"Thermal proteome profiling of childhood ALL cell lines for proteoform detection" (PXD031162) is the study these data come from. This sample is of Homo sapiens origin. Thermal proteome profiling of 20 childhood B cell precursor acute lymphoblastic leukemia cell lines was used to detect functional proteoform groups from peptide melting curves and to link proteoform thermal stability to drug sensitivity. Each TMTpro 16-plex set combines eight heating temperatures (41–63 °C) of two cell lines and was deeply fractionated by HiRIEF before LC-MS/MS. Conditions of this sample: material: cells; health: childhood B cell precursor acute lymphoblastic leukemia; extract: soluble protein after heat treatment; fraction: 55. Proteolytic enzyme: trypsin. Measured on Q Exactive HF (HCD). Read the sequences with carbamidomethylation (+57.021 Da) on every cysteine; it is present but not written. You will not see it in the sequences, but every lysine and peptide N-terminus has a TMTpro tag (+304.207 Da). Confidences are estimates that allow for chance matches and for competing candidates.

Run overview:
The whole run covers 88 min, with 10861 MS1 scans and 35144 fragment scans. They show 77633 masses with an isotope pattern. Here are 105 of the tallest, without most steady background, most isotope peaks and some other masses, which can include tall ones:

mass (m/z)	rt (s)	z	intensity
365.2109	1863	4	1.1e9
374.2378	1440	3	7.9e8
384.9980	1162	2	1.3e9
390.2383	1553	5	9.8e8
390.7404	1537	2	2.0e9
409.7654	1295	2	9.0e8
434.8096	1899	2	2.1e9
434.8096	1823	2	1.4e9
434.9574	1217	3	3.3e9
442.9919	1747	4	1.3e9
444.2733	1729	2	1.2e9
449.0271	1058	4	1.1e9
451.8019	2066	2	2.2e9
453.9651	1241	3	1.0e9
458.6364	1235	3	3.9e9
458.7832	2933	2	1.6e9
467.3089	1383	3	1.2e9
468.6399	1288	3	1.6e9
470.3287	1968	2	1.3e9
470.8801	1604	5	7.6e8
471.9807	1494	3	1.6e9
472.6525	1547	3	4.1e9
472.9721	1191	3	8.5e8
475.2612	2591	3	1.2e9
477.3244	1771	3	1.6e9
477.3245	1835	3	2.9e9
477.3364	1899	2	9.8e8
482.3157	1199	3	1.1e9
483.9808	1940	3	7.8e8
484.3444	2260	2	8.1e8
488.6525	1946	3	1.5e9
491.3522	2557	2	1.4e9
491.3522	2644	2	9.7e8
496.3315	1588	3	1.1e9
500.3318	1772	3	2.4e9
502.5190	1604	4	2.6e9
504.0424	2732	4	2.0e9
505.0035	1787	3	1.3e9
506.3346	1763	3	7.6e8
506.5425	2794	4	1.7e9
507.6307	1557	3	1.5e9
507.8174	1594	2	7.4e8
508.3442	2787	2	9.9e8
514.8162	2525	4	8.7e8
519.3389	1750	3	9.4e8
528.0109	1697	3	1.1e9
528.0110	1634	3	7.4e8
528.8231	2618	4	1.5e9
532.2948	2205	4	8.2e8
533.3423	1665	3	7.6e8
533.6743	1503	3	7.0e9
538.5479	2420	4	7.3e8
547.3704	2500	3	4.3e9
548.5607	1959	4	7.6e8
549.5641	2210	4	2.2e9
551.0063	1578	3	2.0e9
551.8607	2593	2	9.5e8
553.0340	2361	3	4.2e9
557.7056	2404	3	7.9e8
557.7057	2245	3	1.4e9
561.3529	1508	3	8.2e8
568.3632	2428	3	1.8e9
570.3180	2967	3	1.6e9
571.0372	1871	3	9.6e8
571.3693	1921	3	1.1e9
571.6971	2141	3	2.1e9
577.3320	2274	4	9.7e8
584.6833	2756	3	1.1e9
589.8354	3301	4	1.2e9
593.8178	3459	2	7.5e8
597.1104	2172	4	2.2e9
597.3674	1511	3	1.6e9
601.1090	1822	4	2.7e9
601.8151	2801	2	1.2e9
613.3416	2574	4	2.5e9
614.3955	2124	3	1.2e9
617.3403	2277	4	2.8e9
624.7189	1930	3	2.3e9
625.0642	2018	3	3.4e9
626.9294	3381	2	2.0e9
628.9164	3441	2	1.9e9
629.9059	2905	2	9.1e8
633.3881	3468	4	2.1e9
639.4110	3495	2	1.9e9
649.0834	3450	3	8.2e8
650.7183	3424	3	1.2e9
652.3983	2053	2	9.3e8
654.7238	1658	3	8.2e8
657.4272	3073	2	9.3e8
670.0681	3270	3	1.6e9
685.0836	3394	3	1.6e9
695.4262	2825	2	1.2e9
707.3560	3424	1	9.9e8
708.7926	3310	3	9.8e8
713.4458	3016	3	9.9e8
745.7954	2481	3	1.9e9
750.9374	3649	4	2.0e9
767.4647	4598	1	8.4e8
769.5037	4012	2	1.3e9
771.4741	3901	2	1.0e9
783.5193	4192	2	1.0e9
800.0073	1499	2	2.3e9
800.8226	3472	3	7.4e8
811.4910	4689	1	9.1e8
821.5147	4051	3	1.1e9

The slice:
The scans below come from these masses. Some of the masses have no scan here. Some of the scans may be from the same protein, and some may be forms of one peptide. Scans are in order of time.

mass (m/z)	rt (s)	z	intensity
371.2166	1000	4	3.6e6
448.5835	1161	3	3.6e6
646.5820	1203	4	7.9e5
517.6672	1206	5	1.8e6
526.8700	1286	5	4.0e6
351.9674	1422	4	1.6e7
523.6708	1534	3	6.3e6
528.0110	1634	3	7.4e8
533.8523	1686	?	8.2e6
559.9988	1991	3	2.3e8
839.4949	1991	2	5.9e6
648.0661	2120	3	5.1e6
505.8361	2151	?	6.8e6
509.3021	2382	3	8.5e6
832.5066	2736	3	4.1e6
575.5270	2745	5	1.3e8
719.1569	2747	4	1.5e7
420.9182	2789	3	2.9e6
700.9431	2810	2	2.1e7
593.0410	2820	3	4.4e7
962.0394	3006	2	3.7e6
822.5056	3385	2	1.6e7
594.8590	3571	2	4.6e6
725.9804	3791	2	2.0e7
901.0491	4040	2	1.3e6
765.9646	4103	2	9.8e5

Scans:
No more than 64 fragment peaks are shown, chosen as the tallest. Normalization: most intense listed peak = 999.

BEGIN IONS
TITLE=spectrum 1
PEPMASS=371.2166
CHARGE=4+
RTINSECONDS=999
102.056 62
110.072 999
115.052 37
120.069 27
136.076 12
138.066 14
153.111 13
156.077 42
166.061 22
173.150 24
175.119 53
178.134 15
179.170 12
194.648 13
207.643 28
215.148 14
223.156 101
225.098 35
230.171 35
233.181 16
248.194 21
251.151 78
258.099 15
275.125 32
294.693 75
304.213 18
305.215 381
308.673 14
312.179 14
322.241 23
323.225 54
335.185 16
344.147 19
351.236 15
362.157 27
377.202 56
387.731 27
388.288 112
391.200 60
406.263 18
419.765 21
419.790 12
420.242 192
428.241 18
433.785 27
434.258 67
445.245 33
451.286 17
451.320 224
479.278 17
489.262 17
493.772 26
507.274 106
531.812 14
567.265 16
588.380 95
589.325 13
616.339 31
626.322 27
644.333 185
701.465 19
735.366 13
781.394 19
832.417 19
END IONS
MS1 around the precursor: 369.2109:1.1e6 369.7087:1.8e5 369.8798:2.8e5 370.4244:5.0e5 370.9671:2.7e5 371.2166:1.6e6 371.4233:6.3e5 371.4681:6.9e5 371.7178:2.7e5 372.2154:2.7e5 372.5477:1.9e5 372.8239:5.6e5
Best candidate: N(deam)SHHIHK (99%)
Protein: Wings apart-like protein homolog (WAPL, Q7Z5K2)
Labelled peaks:
ion	m/z
imm(H)	110.072
int. HI-CO	223.156
int. SH	225.098
int. HI	251.151
int. HH	275.125
y2^2	294.693
intact tag	305.215
int. SHH-H2O	344.147
y3^2	351.236
int. SHH	362.157
b4^2	391.200
y4^2	419.765
b1	420.242
y1	451.320
a2	479.278
b2-H2O	489.262
b2	507.274
y6^2	531.812
y2	588.380
a3	616.339
b3-H2O	626.322
b3	644.333
y3	701.465
b4	781.394

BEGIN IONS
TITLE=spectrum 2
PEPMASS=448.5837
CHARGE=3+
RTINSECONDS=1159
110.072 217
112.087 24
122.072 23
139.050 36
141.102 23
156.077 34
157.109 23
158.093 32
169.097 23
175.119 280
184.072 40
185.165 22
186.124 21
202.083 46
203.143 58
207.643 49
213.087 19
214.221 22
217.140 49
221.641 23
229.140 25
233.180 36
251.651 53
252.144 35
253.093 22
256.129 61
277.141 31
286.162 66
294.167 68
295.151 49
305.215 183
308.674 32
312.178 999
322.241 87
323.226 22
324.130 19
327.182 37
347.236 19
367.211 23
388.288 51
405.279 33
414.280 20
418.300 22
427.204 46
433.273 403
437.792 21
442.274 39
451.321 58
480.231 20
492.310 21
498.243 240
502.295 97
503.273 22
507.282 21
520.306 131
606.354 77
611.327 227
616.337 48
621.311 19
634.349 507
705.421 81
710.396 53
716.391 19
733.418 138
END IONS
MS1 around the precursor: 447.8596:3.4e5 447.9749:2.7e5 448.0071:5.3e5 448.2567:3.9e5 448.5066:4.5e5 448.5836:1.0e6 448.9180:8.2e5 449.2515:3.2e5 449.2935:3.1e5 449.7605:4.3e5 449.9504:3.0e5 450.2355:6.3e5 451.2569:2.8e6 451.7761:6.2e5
Best candidate: QSNVIADHR (99%)
Protein: YLP motif-containing protein 1 (YLPM1, P49750)
Labelled peaks:
ion	m/z
imm(H)	110.072
imm(R-NH3)	112.087
y1-H2O	157.109
y1-NH3	158.093
y1	175.119
int. SN-H2O	184.072
int. SN	202.083
int. DH	253.093
y2-H2O	294.167
y2-NH3	295.151
intact tag	305.215
y2	312.178
int. ADH	324.130
a1	405.279
y3	427.204
b1	433.273
y4-H2O	480.231
a2	492.310
y4	498.243
b2-H2O	502.295
b2	520.306
a3	606.354
y5	611.327
b3-H2O	616.337
b3	634.349
a4	705.421
y6	710.396
b4-NH3	716.391
b4	733.418

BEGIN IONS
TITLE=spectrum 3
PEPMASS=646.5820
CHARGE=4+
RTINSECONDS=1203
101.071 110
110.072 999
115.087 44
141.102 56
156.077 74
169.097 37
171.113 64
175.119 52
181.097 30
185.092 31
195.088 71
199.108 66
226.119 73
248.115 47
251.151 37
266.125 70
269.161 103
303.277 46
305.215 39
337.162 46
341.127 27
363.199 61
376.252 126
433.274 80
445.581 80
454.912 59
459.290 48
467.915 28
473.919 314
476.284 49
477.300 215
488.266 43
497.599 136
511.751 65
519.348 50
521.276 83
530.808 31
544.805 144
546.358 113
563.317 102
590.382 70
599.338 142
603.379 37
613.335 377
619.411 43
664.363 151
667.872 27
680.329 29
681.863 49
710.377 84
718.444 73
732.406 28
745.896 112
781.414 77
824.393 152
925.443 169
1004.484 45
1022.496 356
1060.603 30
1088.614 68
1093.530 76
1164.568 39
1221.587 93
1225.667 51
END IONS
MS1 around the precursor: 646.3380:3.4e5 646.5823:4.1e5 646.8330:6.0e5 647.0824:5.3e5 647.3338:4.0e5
Best candidate: LRQEQEHHGAAPTCTSLSTR (98%)
Protein: Protein phosphatase Slingshot homolog 2 (SSH2, Q76I76)
Labelled peaks:
ion	m/z
imm(Q)	101.071
imm(H)	110.072
int. AP-CO	141.102
int. AP	169.097
int. PT-CO	171.113
y1	175.119
int. PT-H2O	181.097
int. HG	195.088
int. PT	199.108
int. HGA	266.125
intact tag	305.215
int. HGAA	337.162
y3	363.199
b8^3	454.912
b9^3	473.919
y4	476.284
b10^3	497.599
y9^2	511.751
b11^3	521.276
b6^2	544.805
y5	563.317
b7^2	613.335
y6	664.363
b8^2	681.863
b9^2	710.377
b10^2	745.896
b11^2	781.414
y7	824.393
y8	925.443
y9-H2O	1004.484
y9	1022.496
a6	1060.603
b6	1088.614
y10	1093.530
y11	1164.568
y12	1221.587
b7	1225.667

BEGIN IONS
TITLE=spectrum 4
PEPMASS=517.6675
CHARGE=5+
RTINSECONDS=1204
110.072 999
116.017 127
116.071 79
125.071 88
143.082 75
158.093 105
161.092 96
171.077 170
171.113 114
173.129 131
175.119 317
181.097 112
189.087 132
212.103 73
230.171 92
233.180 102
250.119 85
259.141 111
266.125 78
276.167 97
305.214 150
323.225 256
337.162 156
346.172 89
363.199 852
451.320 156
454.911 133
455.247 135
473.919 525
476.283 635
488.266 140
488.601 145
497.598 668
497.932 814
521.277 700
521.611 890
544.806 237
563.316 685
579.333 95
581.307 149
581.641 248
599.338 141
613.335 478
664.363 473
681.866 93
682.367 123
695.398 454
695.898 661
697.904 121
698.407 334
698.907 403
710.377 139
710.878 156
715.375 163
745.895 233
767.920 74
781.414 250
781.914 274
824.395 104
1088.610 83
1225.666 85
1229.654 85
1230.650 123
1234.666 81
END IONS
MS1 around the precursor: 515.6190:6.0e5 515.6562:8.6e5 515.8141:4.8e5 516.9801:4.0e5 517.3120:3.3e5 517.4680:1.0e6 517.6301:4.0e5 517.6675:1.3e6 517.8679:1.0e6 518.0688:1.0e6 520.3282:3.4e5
Best candidate: LRQEQEHHGAAPTCTSLSTR isolated at M+1 (99%)
Protein: Protein phosphatase Slingshot homolog 2 (SSH2, Q76I76)
Labelled peaks:
ion	m/z
imm(H)	110.072
int. AA	143.082
y1-NH3	158.093
int. TS-CO	161.092
int. TS-H2O	171.077
y1	175.119
int. TS	189.087
y2-NH3	259.141
int. HGA	266.125
y2	276.167
intact tag	305.214
int. HGAA	337.162
y3-NH3	346.172
y3	363.199
b8^3	454.911
b8^3+i	455.247
b9^3	473.919
y4	476.283
b10^3	497.598
b10^3+i	497.932
b11^3	521.277
b11^3+i	521.611
b6^2	544.806
y5	563.316
b7^2	613.335
y6	664.363
b8^2	681.866
b8^2+i	682.367
b9^2	710.377
b9^2+i	710.878
b10^2	745.895
b11^2	781.414
b11^2+i	781.914
y7	824.395
b6	1088.610
b7	1225.666

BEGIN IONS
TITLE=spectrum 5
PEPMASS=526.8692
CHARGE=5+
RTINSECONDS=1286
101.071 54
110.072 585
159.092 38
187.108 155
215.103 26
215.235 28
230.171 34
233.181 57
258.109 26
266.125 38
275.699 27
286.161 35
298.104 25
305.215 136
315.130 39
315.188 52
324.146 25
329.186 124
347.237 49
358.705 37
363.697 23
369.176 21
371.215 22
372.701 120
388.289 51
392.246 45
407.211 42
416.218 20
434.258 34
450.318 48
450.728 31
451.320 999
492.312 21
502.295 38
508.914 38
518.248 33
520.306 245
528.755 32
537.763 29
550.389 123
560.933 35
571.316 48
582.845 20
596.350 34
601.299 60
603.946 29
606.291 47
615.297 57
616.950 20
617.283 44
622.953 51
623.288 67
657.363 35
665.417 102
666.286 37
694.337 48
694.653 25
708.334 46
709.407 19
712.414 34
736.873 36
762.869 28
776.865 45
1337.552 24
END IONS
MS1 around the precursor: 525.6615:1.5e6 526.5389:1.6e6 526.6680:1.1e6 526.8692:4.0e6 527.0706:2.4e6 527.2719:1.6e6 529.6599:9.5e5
Best candidate: SQHSSSSSHWHQEGVDVK (99%)
Protein: Endoplasmic reticulum aminopeptidase 1 (ERAP1, Q9NZ08)
Labelled peaks:
ion	m/z
imm(Q)	101.071
imm(H)	110.072
imm(W)	159.092
int. VD-CO	187.108
int. VD	215.103
int. QE	258.109
int. QH	266.125
y2^2	275.699
intact tag	305.215
int. QEG	315.130
int. HW	324.146
b3^2	329.186
b4-H2O^2	363.697
b4^2	372.701
b1	392.246
b5-H2O^2	407.211
b5^2	416.218
b6-H2O^2	450.728
y1	451.320
a2	492.312
b2-H2O	502.295
b11^3	518.248
b2	520.306
b8-H2O^2	537.763
y2	550.389
b12^3	560.933
b13^3	603.946
b9-H2O^2	606.291
b9^2	615.297
b14^3	622.953
b14^3+i	623.288
b3	657.363
y3	665.417
b10^2	708.334
b11^2	776.865

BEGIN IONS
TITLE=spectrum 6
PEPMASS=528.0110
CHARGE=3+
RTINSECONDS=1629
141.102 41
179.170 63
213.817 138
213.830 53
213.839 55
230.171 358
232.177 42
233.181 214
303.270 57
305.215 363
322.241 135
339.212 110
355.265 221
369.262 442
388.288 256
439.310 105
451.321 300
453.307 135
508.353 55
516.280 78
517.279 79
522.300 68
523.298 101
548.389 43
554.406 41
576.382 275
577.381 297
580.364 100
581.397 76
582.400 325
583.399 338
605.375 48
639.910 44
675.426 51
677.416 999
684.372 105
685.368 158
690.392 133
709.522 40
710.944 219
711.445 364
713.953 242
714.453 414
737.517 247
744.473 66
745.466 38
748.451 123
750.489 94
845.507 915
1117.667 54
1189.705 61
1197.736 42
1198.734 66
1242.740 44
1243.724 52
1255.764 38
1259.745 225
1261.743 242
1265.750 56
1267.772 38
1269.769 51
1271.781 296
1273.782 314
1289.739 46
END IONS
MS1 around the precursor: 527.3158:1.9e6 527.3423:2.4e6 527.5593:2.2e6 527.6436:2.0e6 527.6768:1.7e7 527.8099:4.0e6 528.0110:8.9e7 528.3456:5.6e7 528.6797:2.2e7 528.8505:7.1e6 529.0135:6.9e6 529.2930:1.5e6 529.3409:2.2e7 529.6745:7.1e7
Best candidate: not identified

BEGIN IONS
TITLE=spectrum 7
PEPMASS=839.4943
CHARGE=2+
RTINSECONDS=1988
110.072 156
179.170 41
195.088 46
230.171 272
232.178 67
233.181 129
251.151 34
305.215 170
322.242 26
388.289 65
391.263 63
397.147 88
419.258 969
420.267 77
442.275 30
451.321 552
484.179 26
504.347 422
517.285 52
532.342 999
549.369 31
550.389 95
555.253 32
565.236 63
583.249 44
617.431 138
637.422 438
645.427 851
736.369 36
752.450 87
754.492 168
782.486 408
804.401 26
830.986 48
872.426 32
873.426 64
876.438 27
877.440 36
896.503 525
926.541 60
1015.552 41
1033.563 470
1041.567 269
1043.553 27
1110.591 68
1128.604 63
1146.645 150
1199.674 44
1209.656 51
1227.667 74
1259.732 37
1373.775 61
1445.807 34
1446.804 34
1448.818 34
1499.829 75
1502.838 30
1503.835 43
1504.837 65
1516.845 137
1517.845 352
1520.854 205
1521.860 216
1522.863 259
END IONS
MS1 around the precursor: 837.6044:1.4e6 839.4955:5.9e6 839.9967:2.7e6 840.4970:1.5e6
Best candidate: NIIHGSDSVK (99%)
Protein: Isoform 3 of Nucleoside diphosphate kinase B (NME2, P22392-2) (or a close relative)
Labelled peaks:
ion	m/z
imm(H)	110.072
int. HG	195.088
int. IH	251.151
intact tag	305.215
a1	391.263
int. HGSD	397.147
b1	419.258
y1	451.321
a2	504.347
y7^2	517.285
b2	532.342
y2	550.389
a3	617.431
y3	637.422
b3	645.427
y4	752.450
a4	754.492
b4	782.486
precursor-NH3^2	830.986
y6	896.503
b6	926.541
y7-H2O	1015.552
y7	1033.563
b7	1041.567
b8-H2O	1110.591
b8	1128.604
y8	1146.645
a9	1199.674
b9-H2O	1209.656
b9	1227.667
y9	1259.732

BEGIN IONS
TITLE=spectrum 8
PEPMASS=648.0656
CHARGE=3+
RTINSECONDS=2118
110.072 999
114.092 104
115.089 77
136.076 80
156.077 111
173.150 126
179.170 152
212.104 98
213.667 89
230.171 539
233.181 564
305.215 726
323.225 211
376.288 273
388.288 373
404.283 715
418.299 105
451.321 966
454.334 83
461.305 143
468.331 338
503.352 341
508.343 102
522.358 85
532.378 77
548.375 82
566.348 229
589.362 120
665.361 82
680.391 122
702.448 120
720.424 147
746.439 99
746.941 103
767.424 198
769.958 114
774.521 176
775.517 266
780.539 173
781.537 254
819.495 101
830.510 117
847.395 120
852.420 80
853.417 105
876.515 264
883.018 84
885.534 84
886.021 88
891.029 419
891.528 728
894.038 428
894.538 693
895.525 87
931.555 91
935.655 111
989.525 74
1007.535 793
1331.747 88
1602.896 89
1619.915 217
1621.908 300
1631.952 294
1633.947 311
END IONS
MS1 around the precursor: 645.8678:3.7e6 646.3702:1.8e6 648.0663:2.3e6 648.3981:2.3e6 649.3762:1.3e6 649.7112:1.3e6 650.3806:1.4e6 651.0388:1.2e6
Best candidate: VVKPE(me)SNDK (90%)
Protein: DIS3-like exonuclease 2 (DIS3L2, Q8IYB7)
Labelled peaks:
ion	m/z
intact tag	305.215
a1	376.288
b1	404.283
y1	451.321
b3^2	468.331
b2	503.352
b4-NH3^2	508.343
y2	566.348
y3	680.391
y7^2	720.424
b8^2	746.439
b8^2+i	746.941
y4	767.424
y8^2	769.958
b3	935.655
y6-H2O	989.525
y6	1007.535

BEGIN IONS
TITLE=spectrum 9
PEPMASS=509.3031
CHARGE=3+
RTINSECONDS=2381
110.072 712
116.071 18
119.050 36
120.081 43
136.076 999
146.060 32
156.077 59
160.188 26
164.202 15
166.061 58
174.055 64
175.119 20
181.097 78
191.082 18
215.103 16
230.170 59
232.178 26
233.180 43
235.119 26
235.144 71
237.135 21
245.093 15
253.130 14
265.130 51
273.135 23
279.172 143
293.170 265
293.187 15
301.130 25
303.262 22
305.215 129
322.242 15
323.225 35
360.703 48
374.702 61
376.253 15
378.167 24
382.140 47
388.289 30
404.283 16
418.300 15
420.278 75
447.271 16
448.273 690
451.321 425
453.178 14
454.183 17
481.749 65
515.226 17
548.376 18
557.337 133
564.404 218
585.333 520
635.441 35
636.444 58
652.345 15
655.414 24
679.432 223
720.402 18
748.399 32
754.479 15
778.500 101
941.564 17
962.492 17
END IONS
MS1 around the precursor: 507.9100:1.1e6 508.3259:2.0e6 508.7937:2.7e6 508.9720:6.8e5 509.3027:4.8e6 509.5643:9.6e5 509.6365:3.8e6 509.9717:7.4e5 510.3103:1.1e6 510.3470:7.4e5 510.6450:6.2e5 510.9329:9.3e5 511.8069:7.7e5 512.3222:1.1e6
Best candidate: E(me)HYVDLK (90%)
Protein: Isoform 3 of Nucleoside diphosphate kinase B (NME2, P22392-2) (or a close relative)
Labelled peaks:
ion	m/z
imm(H)	110.072
imm(Y)	136.076
int. VD	215.103
int. HY-CO	273.135
b2^2	293.170
int. HY	301.130
intact tag	305.215
b3^2	374.702
int. YVD	378.167
a1	420.278
b1	448.273
y1	451.321
b5^2	481.749
int. HYVD	515.226
a2	557.337
y2	564.404
b2	585.333
y3	679.432
a3	720.402
b3	748.399
y4	778.500
y5	941.564
b5	962.492

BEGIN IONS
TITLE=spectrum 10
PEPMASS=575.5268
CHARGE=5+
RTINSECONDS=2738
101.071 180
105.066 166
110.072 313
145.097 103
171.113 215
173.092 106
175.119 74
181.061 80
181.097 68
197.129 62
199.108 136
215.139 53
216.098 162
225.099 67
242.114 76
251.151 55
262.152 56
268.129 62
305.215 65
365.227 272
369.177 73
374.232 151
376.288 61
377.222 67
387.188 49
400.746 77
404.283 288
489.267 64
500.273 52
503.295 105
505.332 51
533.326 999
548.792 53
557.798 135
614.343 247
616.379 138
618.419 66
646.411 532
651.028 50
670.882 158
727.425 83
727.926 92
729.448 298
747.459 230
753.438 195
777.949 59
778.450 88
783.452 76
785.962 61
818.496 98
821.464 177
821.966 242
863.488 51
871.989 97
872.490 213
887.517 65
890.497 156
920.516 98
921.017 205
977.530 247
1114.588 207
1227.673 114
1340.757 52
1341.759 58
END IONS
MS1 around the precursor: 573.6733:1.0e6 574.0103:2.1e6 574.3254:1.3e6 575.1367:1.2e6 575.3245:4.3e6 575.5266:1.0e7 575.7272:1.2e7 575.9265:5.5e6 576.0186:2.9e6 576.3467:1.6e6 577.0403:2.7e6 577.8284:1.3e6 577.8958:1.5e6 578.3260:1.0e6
Best candidate: VEITASQPTSTIILHSHHLQISR isolated at M+1 (99%)
Protein: Endoplasmic reticulum aminopeptidase 1 (ERAP1, Q9NZ08)
Labelled peaks:
ion	m/z
imm(Q)	101.071
imm(H)	110.072
int. TA-CO	145.097
int. PT-CO	171.113
int. TA	173.092
y1	175.119
int. PT-H2O	181.097
int. IT-H2O	197.129
int. PT	199.108
int. IT	215.139
int. SQ	216.098
int. HS	225.099
int. LH	251.151
y2	262.152
intact tag	305.215
a1	376.288
y6^2	377.222
int. PTST	387.188
b1	404.283
y8^2	489.267
int. PTSTI	500.273
y4	503.295
a2	505.332
b2	533.326
y9-H2O^2	548.792
y9^2	557.798
y10^2	614.343
y5	616.379
a3	618.419
b3	646.411
y11^2	670.882
y12^2	727.425
y12^2+i	727.926
b4-H2O	729.448
b4	747.459
y6	753.438
y13^2	777.949
y13^2+i	778.450
b5	818.496
y14^2	821.464
y14^2+i	821.966
y15^2	871.989
y7-H2O	872.490
b6-H2O	887.517
y7	890.497
y16^2	920.516
y16^2+i	921.017
y8	977.530
y9	1114.588
y10	1227.673
y11	1340.757
y11+i	1341.759

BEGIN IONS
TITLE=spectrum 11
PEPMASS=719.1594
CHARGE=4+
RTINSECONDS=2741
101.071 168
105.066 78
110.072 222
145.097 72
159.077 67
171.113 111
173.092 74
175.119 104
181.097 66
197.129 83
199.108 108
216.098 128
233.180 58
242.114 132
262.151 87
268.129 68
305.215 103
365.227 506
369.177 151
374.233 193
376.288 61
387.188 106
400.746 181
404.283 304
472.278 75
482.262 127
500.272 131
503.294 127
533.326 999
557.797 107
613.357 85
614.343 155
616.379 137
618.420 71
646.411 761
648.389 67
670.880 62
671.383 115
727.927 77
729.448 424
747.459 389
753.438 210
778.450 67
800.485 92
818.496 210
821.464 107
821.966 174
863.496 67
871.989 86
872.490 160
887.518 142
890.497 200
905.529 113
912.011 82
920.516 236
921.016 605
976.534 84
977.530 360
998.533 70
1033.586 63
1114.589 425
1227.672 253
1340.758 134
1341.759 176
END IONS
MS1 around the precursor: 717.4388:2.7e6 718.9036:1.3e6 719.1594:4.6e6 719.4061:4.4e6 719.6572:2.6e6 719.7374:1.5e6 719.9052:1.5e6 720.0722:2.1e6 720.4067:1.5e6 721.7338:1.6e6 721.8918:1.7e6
Best candidate: VEITASQPTSTIILHSHHLQISR isolated at M+1 (99%)
Protein: Endoplasmic reticulum aminopeptidase 1 (ERAP1, Q9NZ08)
Labelled peaks:
ion	m/z
imm(Q)	101.071
imm(H)	110.072
int. TA-CO	145.097
int. AS	159.077
int. PT-CO	171.113
int. TA	173.092
y1	175.119
int. PT-H2O	181.097
int. PT	199.108
int. SQ	216.098
y2	262.151
intact tag	305.215
a1	376.288
int. PTST	387.188
b1	404.283
int. PTSTI	500.272
y4	503.294
b2	533.326
y9^2	557.797
int. PTSTII	613.357
y10^2	614.343
y5	616.379
a3	618.420
b3	646.411
y11^2	670.880
y11^2+i	671.383
b4-H2O	729.448
b4	747.459
y6	753.438
b5-H2O	800.485
b5	818.496
y14^2	821.464
y14^2+i	821.966
y15^2	871.989
y7-H2O	872.490
b6-H2O	887.518
y7	890.497
b6	905.529
y16^2	920.516
y16^2+i	921.016
y8	977.530
b7	1033.586
y9	1114.589
y10	1227.672
y11	1340.758
y11+i	1341.759

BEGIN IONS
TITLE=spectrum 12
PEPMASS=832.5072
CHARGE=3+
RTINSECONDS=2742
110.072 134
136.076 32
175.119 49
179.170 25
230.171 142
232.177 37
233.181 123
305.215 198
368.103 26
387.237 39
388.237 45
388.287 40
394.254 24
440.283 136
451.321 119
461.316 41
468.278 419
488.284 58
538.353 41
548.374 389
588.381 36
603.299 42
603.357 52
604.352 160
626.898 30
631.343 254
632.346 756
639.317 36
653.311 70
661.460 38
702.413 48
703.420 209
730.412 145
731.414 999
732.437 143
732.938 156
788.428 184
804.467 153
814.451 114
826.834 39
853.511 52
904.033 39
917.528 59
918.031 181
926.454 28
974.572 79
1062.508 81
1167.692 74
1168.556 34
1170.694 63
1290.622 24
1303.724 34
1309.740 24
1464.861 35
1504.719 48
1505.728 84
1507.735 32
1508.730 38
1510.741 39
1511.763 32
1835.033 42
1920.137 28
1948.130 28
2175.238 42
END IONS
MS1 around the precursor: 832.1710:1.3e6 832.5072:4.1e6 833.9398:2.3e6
Best candidate: RPN(deam)FKPDIQEIPK (55%); or RPNFKPDIQEIPK isolated at M+1 (15%); or RPNFKPDIQ(deam)EIPK (5%)
Protein: Wings apart-like protein homolog (WAPL, Q7Z5K2), if the peptide is right
Labelled peaks under the best match:
ion	m/z
intact tag	305.215
y4-NH3^2	387.237
y1	451.321
b1	461.316
y2	548.374
b5^2	626.898
y3	661.460
b7^2	732.938
precursor-NH3^3	826.834
b9^2	853.511
b10^2	918.031
b11^2	974.572
b7	1464.861
b10	1835.033
y11-H2O	1920.137
b11	1948.130

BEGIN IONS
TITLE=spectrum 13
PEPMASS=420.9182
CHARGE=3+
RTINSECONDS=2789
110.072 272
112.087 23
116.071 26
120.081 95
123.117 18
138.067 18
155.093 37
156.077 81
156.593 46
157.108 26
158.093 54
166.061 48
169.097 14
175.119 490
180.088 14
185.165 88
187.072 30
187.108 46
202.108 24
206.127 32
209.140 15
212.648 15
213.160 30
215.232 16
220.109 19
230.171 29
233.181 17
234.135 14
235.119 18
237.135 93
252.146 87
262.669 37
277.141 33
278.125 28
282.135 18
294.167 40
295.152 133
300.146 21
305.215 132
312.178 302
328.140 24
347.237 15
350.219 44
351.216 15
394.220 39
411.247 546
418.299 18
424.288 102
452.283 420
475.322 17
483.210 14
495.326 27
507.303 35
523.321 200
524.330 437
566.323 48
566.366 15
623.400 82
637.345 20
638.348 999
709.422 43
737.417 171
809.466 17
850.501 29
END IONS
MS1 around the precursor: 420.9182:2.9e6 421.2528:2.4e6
Best candidate: FADVLVHR (99%)
Protein: DIS3-like exonuclease 2 (DIS3L2, Q8IYB7)
Labelled peaks:
ion	m/z
imm(H)	110.072
imm(R-NH3)	112.087
imm(F)	120.081
y2^2	156.593
y1-H2O	157.108
y1-NH3	158.093
y1	175.119
int. VL-CO	185.165
int. AD	187.072
y3^2	206.127
int. VH-CO	209.140
int. VL	213.160
int. VH	237.135
y4^2	262.669
y2-H2O	294.167
y2-NH3	295.152
intact tag	305.215
y2	312.178
int. LVH	350.219
y3-NH3	394.220
y3	411.247
a1	424.288
b1	452.283
a2	495.326
y4-NH3	507.303
b2	523.321
y4	524.330
y5	623.400
b3	638.348
a4	709.422
b4	737.417
y7	809.466
b5	850.501

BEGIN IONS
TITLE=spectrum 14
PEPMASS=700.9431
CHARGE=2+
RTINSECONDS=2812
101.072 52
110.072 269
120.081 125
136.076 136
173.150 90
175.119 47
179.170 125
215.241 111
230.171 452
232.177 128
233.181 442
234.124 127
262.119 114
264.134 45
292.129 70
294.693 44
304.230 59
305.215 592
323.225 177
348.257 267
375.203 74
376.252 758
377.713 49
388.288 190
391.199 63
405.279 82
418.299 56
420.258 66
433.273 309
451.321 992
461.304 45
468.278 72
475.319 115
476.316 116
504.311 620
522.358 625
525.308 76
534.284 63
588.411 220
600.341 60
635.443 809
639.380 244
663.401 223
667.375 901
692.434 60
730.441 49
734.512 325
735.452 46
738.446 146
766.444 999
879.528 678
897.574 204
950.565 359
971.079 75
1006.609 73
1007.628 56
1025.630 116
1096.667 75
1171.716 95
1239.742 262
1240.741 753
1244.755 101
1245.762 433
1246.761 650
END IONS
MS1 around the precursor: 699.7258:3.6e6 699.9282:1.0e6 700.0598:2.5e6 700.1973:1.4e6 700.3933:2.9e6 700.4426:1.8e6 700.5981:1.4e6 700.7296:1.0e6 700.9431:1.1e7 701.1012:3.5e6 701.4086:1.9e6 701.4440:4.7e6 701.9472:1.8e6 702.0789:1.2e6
Best candidate: AQYVLAK (99%)
Protein: THUMP domain-containing protein 1 (THUMPD1, Q9NXG2)
Labelled peaks:
ion	m/z
imm(Q)	101.072
imm(Y)	136.076
int. QY-CO	264.134
int. QY	292.129
intact tag	305.215
a1	348.257
b1	376.252
int. QYV	391.199
y1	451.321
a2	476.316
b2	504.311
y2	522.358
y3	635.443
a3	639.380
b3	667.375
precursor-NH3^2	692.434
y4	734.512
a4	738.446
b4	766.444
b5	879.528
y5	897.574
b6	950.565
y6	1025.630

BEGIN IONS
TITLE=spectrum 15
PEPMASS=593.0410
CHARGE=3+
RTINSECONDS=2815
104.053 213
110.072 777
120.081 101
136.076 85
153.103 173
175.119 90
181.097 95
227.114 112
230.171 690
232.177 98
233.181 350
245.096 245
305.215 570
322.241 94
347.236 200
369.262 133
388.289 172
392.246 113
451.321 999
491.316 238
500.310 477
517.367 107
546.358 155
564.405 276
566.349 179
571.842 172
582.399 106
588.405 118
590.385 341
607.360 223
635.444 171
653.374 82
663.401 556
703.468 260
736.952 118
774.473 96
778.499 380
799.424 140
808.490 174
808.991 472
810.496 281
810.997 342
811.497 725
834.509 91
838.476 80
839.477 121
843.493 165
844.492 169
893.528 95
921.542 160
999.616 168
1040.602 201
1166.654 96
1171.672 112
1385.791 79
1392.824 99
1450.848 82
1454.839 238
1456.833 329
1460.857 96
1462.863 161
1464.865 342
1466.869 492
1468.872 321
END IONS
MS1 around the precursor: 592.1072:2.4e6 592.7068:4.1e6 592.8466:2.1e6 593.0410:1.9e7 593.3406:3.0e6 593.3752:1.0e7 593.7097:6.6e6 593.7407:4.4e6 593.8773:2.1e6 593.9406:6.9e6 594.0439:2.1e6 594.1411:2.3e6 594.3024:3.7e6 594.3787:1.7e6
Best candidate: KFDE(me)ALK (90%)
Protein: ATP-dependent 6-phosphofructokinase, muscle type (PFKM, P08237)
Labelled peaks:
ion	m/z
imm(F)	120.081
intact tag	305.215
b1^2	369.262
y1	451.321
b3^2	500.310
y2	564.405
b4^2	571.842
b5^2	607.360
y3	635.444
y4	778.499
y5	893.528
b3	999.616
y6	1040.602

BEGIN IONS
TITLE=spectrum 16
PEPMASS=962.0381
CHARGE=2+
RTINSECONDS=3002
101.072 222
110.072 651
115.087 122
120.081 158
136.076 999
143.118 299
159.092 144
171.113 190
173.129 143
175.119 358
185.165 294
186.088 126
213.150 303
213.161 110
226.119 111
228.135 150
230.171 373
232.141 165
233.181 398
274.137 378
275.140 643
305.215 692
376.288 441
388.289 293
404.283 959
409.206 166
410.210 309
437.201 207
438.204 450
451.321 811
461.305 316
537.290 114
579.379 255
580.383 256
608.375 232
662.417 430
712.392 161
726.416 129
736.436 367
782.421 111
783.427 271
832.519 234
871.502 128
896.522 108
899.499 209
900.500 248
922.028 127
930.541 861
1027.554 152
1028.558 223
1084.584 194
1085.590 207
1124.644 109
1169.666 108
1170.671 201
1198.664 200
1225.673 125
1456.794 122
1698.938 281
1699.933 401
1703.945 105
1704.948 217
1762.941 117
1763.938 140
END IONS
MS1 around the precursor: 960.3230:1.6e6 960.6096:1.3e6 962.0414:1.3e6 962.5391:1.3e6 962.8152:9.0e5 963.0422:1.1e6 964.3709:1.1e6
Best candidate: VGFQYQGIM(ox)QK (99%)
Protein: YLP motif-containing protein 1 (YLPM1, P49750)
Labelled peaks:
ion	m/z
imm(Q)	101.072
imm(F)	120.081
imm(Y)	136.076
intact tag	305.215
a1	376.288
b1	404.283
y1	451.321
b2	461.305
y2	579.379
a3	580.383
b3	608.375
y3-CH4SO	662.417
y3	726.416
b4	736.436
y5-CH4SO	832.519
a5	871.502
y5	896.522
b5	899.499
b6	1027.554
b7	1084.584
b7+i	1085.590

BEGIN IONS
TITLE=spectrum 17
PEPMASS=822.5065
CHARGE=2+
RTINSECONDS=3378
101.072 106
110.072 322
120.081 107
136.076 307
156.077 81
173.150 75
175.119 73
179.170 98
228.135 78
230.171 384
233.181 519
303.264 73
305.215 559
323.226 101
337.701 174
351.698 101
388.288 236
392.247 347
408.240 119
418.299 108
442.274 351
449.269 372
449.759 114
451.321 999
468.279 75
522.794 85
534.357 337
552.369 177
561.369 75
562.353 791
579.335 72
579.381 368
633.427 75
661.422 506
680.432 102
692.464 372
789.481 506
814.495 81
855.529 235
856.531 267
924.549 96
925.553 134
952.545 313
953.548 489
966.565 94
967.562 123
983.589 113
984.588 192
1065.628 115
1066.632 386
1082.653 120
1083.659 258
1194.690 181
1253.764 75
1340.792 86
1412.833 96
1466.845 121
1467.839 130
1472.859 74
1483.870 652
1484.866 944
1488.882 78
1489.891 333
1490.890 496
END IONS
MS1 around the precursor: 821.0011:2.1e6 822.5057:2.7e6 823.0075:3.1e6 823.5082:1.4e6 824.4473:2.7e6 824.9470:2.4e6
Best candidate: SGIVQYLQK (99%)
Protein: Endoplasmic reticulum aminopeptidase 1 (ERAP1, Q9NZ08)
Labelled peaks:
ion	m/z
imm(Q)	101.072
imm(Y)	136.076
intact tag	305.215
b1	392.247
b2	449.269
y1	451.321
a3	534.357
y2-H2O	561.369
b3	562.353
y2	579.381
a4	633.427
b4	661.422
y3	692.464
b5	789.481
y4	855.529
a6	924.549
b6	952.545
y5-NH3	966.565
y5	983.589
b7	1065.628
y6	1082.653

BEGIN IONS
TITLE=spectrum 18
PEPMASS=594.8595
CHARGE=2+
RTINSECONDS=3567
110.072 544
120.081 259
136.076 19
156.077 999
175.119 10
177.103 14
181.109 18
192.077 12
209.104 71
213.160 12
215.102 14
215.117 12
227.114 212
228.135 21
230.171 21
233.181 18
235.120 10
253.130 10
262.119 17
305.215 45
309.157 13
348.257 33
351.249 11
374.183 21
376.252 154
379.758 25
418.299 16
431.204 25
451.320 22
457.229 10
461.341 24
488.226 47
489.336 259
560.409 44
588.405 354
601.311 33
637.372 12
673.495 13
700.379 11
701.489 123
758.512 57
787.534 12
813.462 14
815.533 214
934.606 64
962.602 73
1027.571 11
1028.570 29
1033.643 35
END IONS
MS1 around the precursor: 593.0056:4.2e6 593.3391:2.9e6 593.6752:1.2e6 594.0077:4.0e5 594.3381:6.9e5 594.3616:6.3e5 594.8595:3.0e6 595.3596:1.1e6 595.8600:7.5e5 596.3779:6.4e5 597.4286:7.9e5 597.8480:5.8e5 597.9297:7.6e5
Best candidate: ALVLGGFAH (99%)
Protein: Exportin-4 (XPO4, Q9C0E2)
Labelled peaks:
ion	m/z
imm(H)	110.072
imm(F)	120.081
y1	156.077
y2-H2O	209.104
int. LV	213.160
y2	227.114
int. LGG	228.135
int. GGF	262.119
intact tag	305.215
a1	348.257
y3	374.183
b1	376.252
y4	431.204
a2	461.341
y5	488.226
b2	489.336
a3	560.409
b3	588.405
y6	601.311
a4	673.495
y7	700.379
b4	701.489
b5	758.512
a6	787.534
y8	813.462
b6	815.533
a7	934.606
b7	962.602
b8	1033.643

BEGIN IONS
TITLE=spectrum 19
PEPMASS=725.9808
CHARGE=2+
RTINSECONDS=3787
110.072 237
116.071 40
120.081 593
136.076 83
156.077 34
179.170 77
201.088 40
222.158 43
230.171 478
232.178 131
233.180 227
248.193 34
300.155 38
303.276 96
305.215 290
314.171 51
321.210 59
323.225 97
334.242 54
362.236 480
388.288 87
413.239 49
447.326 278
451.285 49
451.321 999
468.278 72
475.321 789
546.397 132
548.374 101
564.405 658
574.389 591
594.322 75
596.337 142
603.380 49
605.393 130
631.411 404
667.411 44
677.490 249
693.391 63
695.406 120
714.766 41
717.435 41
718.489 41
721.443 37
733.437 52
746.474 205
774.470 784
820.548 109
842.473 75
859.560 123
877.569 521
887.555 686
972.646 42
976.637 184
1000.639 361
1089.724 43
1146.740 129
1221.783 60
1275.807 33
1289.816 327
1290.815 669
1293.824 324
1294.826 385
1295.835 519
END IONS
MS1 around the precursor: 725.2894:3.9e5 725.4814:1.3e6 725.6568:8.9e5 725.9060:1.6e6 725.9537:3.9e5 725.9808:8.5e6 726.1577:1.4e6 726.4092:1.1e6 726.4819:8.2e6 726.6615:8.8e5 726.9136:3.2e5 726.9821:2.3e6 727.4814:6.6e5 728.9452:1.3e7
Best candidate: GLVGE(me)IIK (90%)
Protein: Isoform 3 of Nucleoside diphosphate kinase B (NME2, P22392-2) (or a close relative)
Labelled peaks:
ion	m/z
int. GE(me)	201.088
int. VGE(me)	300.155
intact tag	305.215
int. GE(me)I	314.171
a1	334.242
b1	362.236
int. LVGE(me)	413.239
a2	447.326
y1	451.321
b2	475.321
a3	546.397
y2	564.405
b3	574.389
b4	631.411
y3	677.490
a5	746.474
b5	774.470
y4	820.548
y5-H2O	859.560
y5	877.569
b6	887.555
a7	972.646
y6	976.637
b7	1000.639
y7	1089.724

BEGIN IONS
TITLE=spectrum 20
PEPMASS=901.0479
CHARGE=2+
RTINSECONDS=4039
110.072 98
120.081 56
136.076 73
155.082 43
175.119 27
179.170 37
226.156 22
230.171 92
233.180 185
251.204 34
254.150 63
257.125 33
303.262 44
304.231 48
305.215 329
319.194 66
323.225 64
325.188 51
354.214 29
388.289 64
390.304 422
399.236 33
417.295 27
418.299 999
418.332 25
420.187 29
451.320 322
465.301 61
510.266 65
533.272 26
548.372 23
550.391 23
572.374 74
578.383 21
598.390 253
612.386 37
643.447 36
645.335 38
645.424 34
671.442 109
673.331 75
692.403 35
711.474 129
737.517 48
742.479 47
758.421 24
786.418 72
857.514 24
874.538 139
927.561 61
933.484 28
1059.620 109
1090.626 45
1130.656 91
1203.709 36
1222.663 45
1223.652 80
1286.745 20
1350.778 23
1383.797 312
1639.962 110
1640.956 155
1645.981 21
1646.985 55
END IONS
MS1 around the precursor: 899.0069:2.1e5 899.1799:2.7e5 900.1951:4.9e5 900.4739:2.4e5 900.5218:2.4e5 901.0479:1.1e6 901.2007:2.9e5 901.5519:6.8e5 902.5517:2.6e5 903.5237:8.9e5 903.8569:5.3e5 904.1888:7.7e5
Best candidate: LPGVAGQYLFK (99%)
Protein: RNA N(6)-adenosine-methyltransferase METTL16 (METTL16, Q86W50)
Labelled peaks:
ion	m/z
imm(F)	120.081
imm(Y)	136.076
int. PG	155.082
int. PGV	254.150
int. AGQ	257.125
intact tag	305.215
int. PGVA	325.188
a1	390.304
b1	418.299
int. AGQY	420.187
y1	451.320
int. PGVAGQ	510.266
b3	572.374
y2	598.390
a4	643.447
b4	671.442
y10^2	692.403
y3	711.474
b5	742.479
y4-NH3	857.514
y4	874.538
b7	927.561
y6	1059.620
b8	1090.626
y7	1130.656
b9	1203.709
y9	1286.745
b10	1350.778
y10	1383.797

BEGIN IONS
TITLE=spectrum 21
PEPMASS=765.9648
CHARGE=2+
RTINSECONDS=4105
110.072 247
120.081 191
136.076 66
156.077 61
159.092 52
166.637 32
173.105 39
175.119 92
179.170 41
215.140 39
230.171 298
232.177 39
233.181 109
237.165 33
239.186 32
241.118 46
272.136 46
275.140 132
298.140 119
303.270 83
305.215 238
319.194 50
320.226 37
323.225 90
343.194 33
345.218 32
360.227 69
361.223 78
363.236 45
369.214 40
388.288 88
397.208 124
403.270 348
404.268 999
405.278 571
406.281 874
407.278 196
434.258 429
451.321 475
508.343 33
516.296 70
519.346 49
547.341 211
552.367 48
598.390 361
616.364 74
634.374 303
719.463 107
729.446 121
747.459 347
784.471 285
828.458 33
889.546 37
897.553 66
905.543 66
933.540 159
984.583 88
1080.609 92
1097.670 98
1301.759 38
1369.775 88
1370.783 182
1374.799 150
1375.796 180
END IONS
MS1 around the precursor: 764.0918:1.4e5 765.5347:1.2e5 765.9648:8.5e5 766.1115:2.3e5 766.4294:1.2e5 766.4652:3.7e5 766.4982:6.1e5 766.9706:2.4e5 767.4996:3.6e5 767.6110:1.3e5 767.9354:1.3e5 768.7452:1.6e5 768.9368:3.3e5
Best candidate: EISLWFK (99%)
Protein: Isoform 3 of Nucleoside diphosphate kinase B (NME2, P22392-2) (or a close relative)
Labelled peaks:
ion	m/z
imm(F)	120.081
imm(W)	159.092
intact tag	305.215
b1	434.258
y1	451.321
a2	519.346
b2	547.341
y2	598.390
b3-H2O	616.364
b3	634.374
a4	719.463
b4-H2O	729.446
b4	747.459
y3	784.471
y4	897.553
a5	905.543
b5	933.540
y5	984.583
b6	1080.609
y6	1097.670

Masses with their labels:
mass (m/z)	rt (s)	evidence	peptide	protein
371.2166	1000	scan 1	N(deam)SHHIHK	WAPL
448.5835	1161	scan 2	QSNVIADHR	YLPM1
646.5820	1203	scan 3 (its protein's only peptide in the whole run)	LRQEQEHHGAAPTCTSLSTR	SSH2 (rests on one peptide)
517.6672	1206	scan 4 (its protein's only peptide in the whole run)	LRQEQEHHGAAPTCTSLSTR isolated at M+1	SSH2 (rests on one peptide)
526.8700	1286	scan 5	SQHSSSSSHWHQEGVDVK	ERAP1
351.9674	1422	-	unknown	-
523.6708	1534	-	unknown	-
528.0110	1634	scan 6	unknown	-
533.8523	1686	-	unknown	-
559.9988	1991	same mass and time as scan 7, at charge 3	NIIHGSDSVK	NME2 (or a close relative)
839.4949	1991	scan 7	NIIHGSDSVK	NME2 (or a close relative)
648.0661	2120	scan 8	VVKPE(me)SNDK	DIS3L2
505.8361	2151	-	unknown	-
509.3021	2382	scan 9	E(me)HYVDLK	NME2 (or a close relative)
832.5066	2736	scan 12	RPN(deam)FKPDIQEIPK (uncertain)	WAPL, if the peptide is right
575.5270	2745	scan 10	VEITASQPTSTIILHSHHLQISR isolated at M+1	ERAP1
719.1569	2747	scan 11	VEITASQPTSTIILHSHHLQISR isolated at M+1	ERAP1
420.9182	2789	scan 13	FADVLVHR	DIS3L2
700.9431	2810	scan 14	AQYVLAK	THUMPD1
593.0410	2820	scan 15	KFDE(me)ALK	PFKM
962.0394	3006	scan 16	VGFQYQGIM(ox)QK	YLPM1
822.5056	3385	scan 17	SGIVQYLQK	ERAP1
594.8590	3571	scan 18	ALVLGGFAH	XPO4
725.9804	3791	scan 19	GLVGE(me)IIK	NME2 (or a close relative)
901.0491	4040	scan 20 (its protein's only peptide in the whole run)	LPGVAGQYLFK	METTL16 (rests on one peptide)
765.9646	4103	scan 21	EISLWFK	NME2 (or a close relative)

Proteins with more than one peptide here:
- Scans 2 and 16: 2 peptides of YLP motif-containing protein 1 (YLPM1, P49750). These scans cover residues 398-408 and 1699-1707 of its 2146 residues.
- Scans 5, 10, 11 and 17: 3 peptides of Endoplasmic reticulum aminopeptidase 1 (ERAP1, Q9NZ08). These scans cover residues 82-104, 459-467 and 501-518 of its 941 residues.
- Scans 7, 9, 19 and 21: 4 peptides of Isoform 3 of Nucleoside diphosphate kinase B (NME2, P22392-2). These scans cover residues 19-26, 50-56, 230-239 and 244-250 of its 267 residues. Each could also come from a close relative.
- Scans 8 and 13: 2 peptides of DIS3-like exonuclease 2 (DIS3L2, Q8IYB7). These scans cover residues 123-131 and 706-713 of its 885 residues.